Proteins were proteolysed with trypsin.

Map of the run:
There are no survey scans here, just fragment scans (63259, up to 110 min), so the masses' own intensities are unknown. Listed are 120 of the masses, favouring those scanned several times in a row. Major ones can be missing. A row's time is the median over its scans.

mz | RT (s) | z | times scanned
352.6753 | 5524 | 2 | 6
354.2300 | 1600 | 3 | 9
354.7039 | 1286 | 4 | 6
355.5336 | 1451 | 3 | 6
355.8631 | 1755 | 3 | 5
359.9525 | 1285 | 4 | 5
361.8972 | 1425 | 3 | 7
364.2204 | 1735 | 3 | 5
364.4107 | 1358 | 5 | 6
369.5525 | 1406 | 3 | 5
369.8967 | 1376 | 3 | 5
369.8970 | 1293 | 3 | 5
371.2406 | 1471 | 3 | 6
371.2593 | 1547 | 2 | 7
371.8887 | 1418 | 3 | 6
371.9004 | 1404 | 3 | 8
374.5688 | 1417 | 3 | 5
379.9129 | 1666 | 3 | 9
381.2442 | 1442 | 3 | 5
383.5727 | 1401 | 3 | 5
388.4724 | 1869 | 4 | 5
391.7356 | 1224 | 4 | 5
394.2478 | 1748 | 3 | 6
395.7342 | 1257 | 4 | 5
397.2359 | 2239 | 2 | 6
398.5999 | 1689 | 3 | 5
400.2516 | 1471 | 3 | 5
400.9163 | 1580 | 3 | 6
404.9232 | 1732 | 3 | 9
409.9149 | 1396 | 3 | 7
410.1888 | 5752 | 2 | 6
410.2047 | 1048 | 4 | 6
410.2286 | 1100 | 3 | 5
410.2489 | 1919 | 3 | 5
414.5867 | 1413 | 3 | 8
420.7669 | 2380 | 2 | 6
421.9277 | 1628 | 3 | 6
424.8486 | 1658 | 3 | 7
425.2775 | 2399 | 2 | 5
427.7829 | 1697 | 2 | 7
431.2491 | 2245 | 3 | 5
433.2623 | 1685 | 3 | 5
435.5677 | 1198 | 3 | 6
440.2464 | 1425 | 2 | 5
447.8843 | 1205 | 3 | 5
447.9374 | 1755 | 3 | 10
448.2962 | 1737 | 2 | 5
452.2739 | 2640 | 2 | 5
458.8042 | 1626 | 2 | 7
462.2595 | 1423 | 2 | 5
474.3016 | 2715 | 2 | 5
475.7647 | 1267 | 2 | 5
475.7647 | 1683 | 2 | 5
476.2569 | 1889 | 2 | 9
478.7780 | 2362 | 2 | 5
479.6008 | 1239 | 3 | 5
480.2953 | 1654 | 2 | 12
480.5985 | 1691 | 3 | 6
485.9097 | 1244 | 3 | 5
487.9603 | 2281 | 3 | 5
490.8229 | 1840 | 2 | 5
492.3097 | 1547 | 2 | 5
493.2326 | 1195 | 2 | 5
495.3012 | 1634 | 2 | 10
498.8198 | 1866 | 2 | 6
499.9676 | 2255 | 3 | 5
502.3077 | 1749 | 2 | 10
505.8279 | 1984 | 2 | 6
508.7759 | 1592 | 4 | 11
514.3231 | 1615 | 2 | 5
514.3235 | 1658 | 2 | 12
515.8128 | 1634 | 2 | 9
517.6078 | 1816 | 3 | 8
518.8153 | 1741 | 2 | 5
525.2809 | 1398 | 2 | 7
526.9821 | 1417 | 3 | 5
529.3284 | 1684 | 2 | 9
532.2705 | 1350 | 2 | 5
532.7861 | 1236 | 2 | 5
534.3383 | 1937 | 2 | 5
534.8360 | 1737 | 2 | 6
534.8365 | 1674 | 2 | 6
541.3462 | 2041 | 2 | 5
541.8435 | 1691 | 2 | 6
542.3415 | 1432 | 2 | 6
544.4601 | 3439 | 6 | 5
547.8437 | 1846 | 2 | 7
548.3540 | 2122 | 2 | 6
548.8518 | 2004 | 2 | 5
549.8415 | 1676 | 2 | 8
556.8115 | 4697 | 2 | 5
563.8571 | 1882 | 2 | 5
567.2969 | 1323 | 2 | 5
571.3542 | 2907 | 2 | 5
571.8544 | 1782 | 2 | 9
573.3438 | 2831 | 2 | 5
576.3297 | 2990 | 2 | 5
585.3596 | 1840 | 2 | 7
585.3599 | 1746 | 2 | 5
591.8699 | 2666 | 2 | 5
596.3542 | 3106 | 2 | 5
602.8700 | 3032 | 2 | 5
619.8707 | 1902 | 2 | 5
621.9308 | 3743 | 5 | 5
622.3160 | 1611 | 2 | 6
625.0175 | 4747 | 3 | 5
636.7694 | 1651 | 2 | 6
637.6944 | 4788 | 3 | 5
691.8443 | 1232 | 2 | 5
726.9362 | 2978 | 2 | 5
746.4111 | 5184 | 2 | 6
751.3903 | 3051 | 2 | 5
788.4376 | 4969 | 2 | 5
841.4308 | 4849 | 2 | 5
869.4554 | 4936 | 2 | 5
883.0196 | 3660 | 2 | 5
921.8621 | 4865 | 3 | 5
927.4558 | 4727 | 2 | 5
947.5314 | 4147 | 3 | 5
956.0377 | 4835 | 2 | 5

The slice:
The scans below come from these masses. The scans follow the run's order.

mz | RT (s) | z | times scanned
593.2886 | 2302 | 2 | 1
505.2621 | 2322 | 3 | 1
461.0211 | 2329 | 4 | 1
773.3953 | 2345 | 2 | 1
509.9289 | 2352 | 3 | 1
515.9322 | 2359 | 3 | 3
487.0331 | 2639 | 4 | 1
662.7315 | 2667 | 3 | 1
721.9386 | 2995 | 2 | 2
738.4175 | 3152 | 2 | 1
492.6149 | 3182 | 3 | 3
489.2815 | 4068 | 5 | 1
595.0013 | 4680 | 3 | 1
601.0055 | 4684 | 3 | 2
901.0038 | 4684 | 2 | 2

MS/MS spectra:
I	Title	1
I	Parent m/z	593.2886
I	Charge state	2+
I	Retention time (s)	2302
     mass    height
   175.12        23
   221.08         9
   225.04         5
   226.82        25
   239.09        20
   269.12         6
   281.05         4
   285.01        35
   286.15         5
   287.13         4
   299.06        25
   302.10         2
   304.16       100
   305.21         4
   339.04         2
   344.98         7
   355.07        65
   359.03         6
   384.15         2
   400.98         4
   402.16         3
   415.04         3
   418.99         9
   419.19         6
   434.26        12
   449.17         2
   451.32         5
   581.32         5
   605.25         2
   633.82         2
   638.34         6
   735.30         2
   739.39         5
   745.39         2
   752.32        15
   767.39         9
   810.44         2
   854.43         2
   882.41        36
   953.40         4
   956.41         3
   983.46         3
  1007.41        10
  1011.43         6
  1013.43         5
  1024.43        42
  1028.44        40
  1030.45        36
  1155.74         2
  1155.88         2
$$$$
Peak annotations:
304.16  y2
882.41  b5
175.12  y1
752.32  y6
434.26  b1
767.39  b4
638.34  b3
419.19  y3
286.15  y2-H2O
581.32  b2
739.39  a4
287.13  y2-NH3
305.21  whole tag
402.16  y3-NH3
302.10  internal GED
605.25  y5
735.30  y6-NH3
Sequence: [TMTpro]-EFGEDER
Confidence: confident, 99%

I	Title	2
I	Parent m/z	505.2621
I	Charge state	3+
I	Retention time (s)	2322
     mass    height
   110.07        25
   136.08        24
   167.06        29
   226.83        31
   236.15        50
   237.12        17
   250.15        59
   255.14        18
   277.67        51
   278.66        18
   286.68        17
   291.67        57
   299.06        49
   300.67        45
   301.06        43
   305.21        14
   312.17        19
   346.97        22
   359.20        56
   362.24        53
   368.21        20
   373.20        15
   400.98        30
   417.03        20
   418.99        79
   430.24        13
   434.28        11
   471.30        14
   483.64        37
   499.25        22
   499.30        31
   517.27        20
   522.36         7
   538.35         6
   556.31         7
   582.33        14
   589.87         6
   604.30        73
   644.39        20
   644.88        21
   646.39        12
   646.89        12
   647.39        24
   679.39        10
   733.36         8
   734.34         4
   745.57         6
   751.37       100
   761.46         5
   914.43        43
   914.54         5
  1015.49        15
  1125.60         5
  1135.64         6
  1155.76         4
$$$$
Peak annotations:
751.37  y7
604.30  y6
250.15  b2++
291.67  b3-H2O++
362.24  b1
300.67  b3++
914.43  y8
499.30  b2
110.07  imm H
136.08  imm Y
499.25  b6++
517.27  y5
312.17  y3-NH3
255.14  y2-NH3
373.20  b4-H2O++
1015.49  y9
471.30  a2
305.21  whole tag
582.33  b3-H2O
430.24  y4
733.36  y7-H2O
734.34  y7-NH3
Sequence: [TMTpro]-GHTYFSSTGPR
Confidence: confident, 99%

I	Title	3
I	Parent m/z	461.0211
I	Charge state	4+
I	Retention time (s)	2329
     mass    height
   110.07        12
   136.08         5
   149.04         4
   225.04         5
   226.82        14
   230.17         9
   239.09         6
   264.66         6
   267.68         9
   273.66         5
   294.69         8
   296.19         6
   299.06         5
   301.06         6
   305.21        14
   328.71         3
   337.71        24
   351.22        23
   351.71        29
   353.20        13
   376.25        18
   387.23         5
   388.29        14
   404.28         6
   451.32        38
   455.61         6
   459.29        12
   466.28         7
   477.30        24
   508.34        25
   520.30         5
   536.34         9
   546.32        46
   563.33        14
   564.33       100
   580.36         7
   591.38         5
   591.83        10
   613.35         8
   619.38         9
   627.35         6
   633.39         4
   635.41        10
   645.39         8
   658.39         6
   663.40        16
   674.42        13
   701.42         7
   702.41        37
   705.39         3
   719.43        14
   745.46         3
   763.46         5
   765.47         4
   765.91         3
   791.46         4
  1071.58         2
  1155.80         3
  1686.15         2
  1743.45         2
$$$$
Peak annotations:
451.32  y1
305.21  whole tag
563.33  b7++
353.20  b3++
110.07  imm H
591.83  b8++
294.69  y2++
466.28  b5++
627.35  b9++
387.23  y5++
705.39  b3
Sequence: [TMTpro]-REDLLHGGAHK[TMTpro]
Confidence: confident, 99%

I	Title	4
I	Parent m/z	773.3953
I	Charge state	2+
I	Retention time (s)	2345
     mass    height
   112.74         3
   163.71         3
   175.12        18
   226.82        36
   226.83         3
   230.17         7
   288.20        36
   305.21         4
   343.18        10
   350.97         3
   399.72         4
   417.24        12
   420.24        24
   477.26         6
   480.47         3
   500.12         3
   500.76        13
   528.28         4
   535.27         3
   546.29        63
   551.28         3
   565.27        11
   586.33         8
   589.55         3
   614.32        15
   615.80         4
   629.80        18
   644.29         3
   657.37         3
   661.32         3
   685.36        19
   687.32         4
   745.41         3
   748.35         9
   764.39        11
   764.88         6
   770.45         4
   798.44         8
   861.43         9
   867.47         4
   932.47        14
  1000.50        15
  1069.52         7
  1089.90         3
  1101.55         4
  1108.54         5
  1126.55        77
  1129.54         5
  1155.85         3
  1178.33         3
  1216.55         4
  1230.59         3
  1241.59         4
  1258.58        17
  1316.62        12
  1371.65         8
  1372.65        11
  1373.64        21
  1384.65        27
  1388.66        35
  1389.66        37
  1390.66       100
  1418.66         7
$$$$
Peak annotations:
1126.55  y10
546.29  y4
288.20  y2
420.24  b1
685.36  b4
175.12  y1
629.80  b9++
1258.58  b9
1000.50  b7
614.32  b3
932.47  y8
500.76  b7++
417.24  y3
565.27  b8++
764.39  prec-H2O++
861.43  y7
748.35  y6
798.44  b5
586.33  a3
1069.52  y9
764.88  prec-NH3++
477.26  b2
1129.54  b8
1108.54  y10-H2O
305.21  whole tag
867.47  b6-H2O
528.28  y4-H2O
770.45  a5
1101.55  a8
399.72  b5++
1230.59  a9
657.37  a4
661.32  y5
644.29  y5-NH3
535.27  y9++
Sequence: [TMTpro]-DGHALSDEEIR
Confidence: confident, 99%

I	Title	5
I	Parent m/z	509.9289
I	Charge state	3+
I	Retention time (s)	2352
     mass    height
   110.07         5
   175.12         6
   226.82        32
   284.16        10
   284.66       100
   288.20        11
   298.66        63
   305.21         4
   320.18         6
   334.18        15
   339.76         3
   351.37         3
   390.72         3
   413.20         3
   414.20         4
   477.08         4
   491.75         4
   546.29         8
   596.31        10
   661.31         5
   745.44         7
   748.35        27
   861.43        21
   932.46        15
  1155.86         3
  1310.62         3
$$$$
Relative to scan 4, the neutral mass is about 18.01 Da lighter. Recurring here: scan 4's y1, y2, y4, y5, y6, y7 and y8. Moved by the same mass, divided by the ion's charge: that scan's b3 to 596.31, b5++ to 390.72, b7++ to 491.75.
Peak annotations:
298.66  b3++
748.35  y6
861.43  y7
334.18  b4++
932.46  y8
288.20  y2
596.31  b3
546.29  y4
175.12  y1
661.31  y5
110.07  imm H
305.21  whole tag
491.75  b7++
390.72  b5++
Sequence: [TMTpro]-D[Dehydrated]GHALSDEEIR
Confidence: probable, 85%
Other possibilities: something else, unlikely, 15%

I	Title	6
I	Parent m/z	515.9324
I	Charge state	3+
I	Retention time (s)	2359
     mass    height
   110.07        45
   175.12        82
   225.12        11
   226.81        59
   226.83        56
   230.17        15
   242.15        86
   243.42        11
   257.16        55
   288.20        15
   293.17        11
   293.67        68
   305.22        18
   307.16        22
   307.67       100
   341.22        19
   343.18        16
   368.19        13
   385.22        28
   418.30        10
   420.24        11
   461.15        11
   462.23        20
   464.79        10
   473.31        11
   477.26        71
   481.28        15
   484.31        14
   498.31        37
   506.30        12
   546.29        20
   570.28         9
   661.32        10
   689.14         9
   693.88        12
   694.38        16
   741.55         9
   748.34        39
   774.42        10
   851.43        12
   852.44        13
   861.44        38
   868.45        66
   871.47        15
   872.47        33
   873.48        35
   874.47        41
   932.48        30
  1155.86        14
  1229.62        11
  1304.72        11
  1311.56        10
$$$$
The same neutral mass as scan 4, in a different charge state and at about the same time. Shared peaks include scan 4's b2, y1, y2, y4, y5, y6, y7 and y8.
Peak annotations:
307.67  b3++
175.12  y1
477.26  b2
110.07  imm H
748.34  y6
861.44  y7
932.48  y8
546.29  y4
305.22  whole tag
343.18  b4++
288.20  y2
420.24  b1
461.15  internal SDEE
661.32  y5
Sequence: [TMTpro]-DGHALSDEEIR
Confidence: confident, 99%

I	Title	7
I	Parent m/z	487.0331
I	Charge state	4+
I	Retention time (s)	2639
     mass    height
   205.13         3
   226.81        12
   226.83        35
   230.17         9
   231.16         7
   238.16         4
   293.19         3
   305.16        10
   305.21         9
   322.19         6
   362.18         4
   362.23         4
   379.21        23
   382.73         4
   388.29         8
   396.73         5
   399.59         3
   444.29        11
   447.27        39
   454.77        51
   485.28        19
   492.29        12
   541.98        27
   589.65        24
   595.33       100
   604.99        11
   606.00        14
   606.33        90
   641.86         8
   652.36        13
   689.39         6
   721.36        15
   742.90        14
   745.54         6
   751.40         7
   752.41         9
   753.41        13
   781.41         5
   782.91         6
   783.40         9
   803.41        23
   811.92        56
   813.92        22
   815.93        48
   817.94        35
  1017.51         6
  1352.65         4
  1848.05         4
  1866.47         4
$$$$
Peak annotations:
606.33  y5
447.27  b6+++
541.98  b9+++
379.21  y3
485.28  b7+++
721.36  y6
742.90  y10++
492.29  y4
305.16  y2-NH3
305.21  whole tag
641.86  y8++
231.16  b1++
322.19  y2
396.73  b4++
362.18  y3-NH3
Sequence: [TMTpro]-RTTEK[TMTpro]DNLGFR
Confidence: confident, 99%

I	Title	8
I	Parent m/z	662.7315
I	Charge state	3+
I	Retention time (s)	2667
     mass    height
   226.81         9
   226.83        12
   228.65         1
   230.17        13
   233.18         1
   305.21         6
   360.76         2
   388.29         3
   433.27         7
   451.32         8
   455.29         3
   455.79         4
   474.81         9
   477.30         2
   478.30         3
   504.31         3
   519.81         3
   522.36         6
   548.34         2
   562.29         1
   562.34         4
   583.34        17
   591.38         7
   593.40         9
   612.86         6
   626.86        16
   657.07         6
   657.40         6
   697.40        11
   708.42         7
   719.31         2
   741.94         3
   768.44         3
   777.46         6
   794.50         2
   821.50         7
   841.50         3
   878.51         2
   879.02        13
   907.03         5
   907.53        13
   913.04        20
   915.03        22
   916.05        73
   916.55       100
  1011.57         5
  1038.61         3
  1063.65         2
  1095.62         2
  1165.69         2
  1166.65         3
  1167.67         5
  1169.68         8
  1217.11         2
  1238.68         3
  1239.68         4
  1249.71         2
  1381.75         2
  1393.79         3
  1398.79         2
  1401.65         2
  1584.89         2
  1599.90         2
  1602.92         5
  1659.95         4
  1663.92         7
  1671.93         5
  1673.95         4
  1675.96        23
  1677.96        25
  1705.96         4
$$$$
Peak annotations:
583.34  b5++
697.40  b7++
593.40  y3
451.32  y1
433.27  b1
708.42  y4
821.50  y5
522.36  y2
777.46  y9++
305.21  whole tag
1393.79  b7
741.94  y8++
768.44  b9++
504.31  b2
1165.69  b5
Sequence: [TMTpro]-QANK[TMTpro]DIDAAK[TMTpro]
Confidence: confident, 99%

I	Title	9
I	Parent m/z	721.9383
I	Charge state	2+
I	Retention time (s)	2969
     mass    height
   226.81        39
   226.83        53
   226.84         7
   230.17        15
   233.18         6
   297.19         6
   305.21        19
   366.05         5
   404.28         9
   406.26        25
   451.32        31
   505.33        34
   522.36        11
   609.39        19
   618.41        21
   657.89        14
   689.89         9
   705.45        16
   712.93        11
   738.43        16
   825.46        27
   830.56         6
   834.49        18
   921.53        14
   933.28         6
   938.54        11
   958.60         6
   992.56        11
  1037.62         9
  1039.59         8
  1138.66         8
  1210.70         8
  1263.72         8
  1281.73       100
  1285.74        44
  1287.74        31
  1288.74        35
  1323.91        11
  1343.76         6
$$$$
Peak annotations:
505.33  b2
451.32  y1
825.46  y5
406.26  b1
618.41  b3
609.39  y3
305.21  whole tag
834.49  b5
705.45  b4
738.43  y4
921.53  b6
522.36  y2
938.54  y6
992.56  b7
712.93  prec-H2O++
1037.62  y7
Sequence: [TMTpro]-TVISESAK[TMTpro]
Confidence: confident, 99%

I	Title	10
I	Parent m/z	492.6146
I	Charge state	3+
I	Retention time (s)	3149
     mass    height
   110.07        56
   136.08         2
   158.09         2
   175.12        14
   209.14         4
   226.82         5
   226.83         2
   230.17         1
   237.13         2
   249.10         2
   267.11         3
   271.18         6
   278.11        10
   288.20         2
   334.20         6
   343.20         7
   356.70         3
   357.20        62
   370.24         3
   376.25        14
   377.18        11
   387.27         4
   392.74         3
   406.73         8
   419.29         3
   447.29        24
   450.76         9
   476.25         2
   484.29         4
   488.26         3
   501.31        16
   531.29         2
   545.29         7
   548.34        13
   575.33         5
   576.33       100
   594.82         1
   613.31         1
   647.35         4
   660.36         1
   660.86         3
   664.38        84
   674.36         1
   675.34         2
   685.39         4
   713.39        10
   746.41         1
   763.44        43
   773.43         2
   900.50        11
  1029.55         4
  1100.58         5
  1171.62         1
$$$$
Peak annotations:
576.33  b3
664.38  y5
357.20  b4++
110.07  imm H
763.44  y6
447.29  b2
501.31  y4
376.25  b1
175.12  y1
548.34  a3
377.18  internal VYN
900.50  y7
713.39  b4
278.11  internal YN
450.76  y7++
406.73  b5++
545.29  b7++
271.18  y2-NH3
1100.58  y9
484.29  y4-NH3
1029.55  y8
685.39  a4
647.35  y5-NH3
387.27  y3
209.14  internal HV-CO
488.26  b6++
267.11  internal EH
370.24  y3-NH3
419.29  a2
237.13  internal HV
288.20  y2
158.09  y1-NH3
136.08  imm Y
249.10  internal EH-H2O
476.25  internal VYNV
594.82  b8++
746.41  y6-NH3
Sequence: [TMTpro]-AAEHVYNVLR
Confidence: confident, 99%

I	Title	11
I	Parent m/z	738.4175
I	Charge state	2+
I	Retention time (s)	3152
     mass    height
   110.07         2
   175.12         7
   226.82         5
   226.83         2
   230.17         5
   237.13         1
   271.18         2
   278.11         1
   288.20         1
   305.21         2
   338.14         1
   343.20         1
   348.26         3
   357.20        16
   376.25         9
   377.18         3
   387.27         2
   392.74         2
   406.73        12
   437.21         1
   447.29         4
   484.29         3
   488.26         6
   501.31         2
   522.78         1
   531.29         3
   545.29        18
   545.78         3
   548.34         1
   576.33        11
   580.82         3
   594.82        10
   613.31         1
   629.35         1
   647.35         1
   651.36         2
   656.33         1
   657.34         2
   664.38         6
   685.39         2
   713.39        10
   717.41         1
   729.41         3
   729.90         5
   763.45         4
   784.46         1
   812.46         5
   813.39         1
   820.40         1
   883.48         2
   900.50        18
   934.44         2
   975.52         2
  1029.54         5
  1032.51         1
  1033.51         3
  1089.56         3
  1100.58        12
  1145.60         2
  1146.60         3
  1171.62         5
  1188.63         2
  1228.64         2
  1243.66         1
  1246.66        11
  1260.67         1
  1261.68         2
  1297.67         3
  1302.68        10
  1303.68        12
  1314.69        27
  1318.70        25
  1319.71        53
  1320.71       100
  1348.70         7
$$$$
Same neutral mass as scan 10, in a different charge state and at about the same time. Recurring here: that scan's y2, y3, y4, y5, y6, y7, y8 and y9.
Peak annotations:
900.50  y7
545.29  b7++
406.73  b5++
1100.58  y9
576.33  b3
594.82  b8++
713.39  b4
376.25  b1
175.12  y1
488.26  b6++
664.38  y5
729.90  prec-NH3++
812.46  b5
1029.54  y8
763.45  y6
447.29  b2
1089.56  b7
348.26  a1
729.41  prec-H2O++
377.18  internal VYN
484.29  y4-NH3
1188.63  b8
685.39  a4
110.07  imm H
387.27  y3
305.21  whole tag
501.31  y4
975.52  b6
271.18  y2-NH3
651.36  b9++
883.48  y7-NH3
288.20  y2
647.35  y5-NH3
784.46  a5
548.34  a3
338.14  internal AEH
437.21  internal AEHV
Sequence: [TMTpro]-AAEHVYNVLR
Confidence: confident, 99%

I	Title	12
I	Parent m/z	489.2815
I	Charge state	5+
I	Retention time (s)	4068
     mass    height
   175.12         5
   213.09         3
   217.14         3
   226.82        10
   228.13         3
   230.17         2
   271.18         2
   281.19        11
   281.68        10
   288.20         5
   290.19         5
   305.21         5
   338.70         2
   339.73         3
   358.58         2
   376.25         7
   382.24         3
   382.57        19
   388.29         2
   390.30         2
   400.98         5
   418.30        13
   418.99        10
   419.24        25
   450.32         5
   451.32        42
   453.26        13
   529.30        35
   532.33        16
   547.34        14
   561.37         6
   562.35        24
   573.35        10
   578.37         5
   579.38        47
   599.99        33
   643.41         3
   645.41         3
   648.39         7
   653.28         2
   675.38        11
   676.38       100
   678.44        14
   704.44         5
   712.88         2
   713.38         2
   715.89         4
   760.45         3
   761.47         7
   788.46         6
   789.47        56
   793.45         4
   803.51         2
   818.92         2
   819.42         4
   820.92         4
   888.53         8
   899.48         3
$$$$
Peak annotations:
529.30  b8+++
599.99  b10+++
419.24  y3
382.57  b4+++
532.33  y4
453.26  b6+++
675.38  b12+++
573.35  b4++
288.20  y2
305.21  whole tag
175.12  y1
793.45  b8++
645.41  y5
899.48  b10++
271.18  y2-NH3
653.28  internal PDLDPD
Sequence: [TMTpro]-HRK[TMTpro]DPDLDPDLLMLR
Confidence: confident, 99%
Probable co-eluting peptide: [TMTpro]-LEEIVQK[TMTpro]/3 at m/z 489.64, with y1 451.32, b2 547.34, y2 579.38, b3 676.38, y3 678.44, b4 789.47, b5 888.53

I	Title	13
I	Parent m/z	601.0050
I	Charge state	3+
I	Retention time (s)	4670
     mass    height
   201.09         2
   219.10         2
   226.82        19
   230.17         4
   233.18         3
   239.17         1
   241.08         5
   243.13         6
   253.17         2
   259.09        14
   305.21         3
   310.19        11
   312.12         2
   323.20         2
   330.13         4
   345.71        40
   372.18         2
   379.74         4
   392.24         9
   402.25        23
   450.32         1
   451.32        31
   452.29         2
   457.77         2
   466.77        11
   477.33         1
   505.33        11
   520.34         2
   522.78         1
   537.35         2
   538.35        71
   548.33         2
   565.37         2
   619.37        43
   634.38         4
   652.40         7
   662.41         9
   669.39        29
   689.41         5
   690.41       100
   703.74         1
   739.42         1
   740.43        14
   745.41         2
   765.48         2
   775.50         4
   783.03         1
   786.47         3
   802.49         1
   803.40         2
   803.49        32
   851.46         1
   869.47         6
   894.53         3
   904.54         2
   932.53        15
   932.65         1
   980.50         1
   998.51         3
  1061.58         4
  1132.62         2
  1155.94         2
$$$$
Peak annotations:
690.41  b4
538.35  y2
619.37  b3
803.49  b5
451.32  y1
669.39  y3
932.53  b6
259.09  internal EE
740.43  y4
505.33  b2
662.41  a4
392.24  b1
243.13  internal LE
869.47  y5
241.08  internal EE-H2O
330.13  internal EEA
1061.58  b7
775.50  a5
305.21  whole tag
786.47  b5-NH3
998.51  y6
312.12  internal EEA-H2O
1132.62  b8
372.18  internal LEE
201.09  internal EA
520.34  y2-H2O
904.54  a6
477.33  a2
980.50  y6-H2O
851.46  y5-H2O
Sequence: [TMTpro]-SINALEEAMSK[TMTpro]
Confidence: confident, 99%

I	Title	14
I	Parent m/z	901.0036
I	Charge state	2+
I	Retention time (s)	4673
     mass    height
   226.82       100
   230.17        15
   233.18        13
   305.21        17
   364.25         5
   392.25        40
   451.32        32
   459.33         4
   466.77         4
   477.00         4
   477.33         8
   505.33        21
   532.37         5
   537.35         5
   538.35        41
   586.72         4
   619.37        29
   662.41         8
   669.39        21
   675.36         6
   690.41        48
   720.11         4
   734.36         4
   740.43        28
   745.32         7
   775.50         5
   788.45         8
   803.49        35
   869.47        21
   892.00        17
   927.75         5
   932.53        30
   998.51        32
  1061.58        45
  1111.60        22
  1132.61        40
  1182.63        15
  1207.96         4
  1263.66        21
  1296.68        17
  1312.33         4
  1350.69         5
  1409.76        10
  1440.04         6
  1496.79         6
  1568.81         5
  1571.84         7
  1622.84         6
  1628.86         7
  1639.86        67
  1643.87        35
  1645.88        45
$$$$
The same neutral mass as scan 13, at another charge and at about the same time. Shared peaks include that scan's b7, b8, y1, y2, y3, y4, y5 and y6.
Peak annotations:
690.41  b4
1061.58  b7
538.35  y2
392.25  b1
1132.61  b8
803.49  b5
451.32  y1
998.51  y6
932.53  b6
619.37  b3
740.43  y4
1111.60  y7
869.47  y5
1263.66  b9
505.33  b2
669.39  y3
305.21  whole tag
892.00  prec-H2O++
1296.68  y9
1182.63  y8
1409.76  y10
477.33  a2
662.41  a4
1350.69  b10
775.50  a5
364.25  a1
Sequence: [TMTpro]-SINALEEAMSK[TMTpro]
Confidence: confident, 99%

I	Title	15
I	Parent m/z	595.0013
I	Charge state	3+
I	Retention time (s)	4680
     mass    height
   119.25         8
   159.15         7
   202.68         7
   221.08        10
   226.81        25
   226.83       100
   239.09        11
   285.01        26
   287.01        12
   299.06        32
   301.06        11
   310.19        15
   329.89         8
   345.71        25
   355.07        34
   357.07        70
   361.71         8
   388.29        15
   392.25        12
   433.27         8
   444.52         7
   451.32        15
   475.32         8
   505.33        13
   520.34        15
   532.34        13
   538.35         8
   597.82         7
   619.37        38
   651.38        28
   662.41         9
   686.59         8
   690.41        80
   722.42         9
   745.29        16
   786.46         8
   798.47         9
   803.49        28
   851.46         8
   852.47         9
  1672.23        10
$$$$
Compared with scan 14, this peptide measures about 18.01 Da lighter. Recurring here: that scan's b1, b2, b3, b4, b5 and y1. Moved by the same mass: scan 14's y2 to 520.34, y3 to 651.38, y4 to 722.42, y5 to 851.46.
Peak annotations:
690.41  b4
619.37  b3
651.38  y3
803.49  b5
451.32  y1
520.34  y2
505.33  b2
392.25  b1
722.42  y4
662.41  a4
786.46  b5-NH3
851.46  y5
361.71  y4++
Sequence: [TMTpro]-SINALEEAMS[Dehydrated]K[TMTpro]
Confidence: probable, 85%
Other possibilities: something else, unlikely, 15%

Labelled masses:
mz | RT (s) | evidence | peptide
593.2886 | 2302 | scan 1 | [TMTpro]-EFGEDER
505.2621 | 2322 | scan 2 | [TMTpro]-GHTYFSSTGPR
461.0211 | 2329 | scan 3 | [TMTpro]-REDLLHGGAHK[TMTpro]
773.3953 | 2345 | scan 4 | [TMTpro]-DGHALSDEEIR
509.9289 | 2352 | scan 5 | [TMTpro]-D[Dehydrated]GHALSDEEIR
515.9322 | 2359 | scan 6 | [TMTpro]-DGHALSDEEIR
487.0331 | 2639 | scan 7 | [TMTpro]-RTTEK[TMTpro]DNLGFR
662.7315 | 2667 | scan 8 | [TMTpro]-QANK[TMTpro]DIDAAK[TMTpro]
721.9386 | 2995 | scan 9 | [TMTpro]-TVISESAK[TMTpro]
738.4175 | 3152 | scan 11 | [TMTpro]-AAEHVYNVLR
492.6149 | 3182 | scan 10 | [TMTpro]-AAEHVYNVLR
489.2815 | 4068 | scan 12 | [TMTpro]-HRK[TMTpro]DPDLDPDLLMLR
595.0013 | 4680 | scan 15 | [TMTpro]-SINALEEAMS[Dehydrated]K[TMTpro]
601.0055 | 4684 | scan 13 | [TMTpro]-SINALEEAMSK[TMTpro]
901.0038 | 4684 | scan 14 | [TMTpro]-SINALEEAMSK[TMTpro]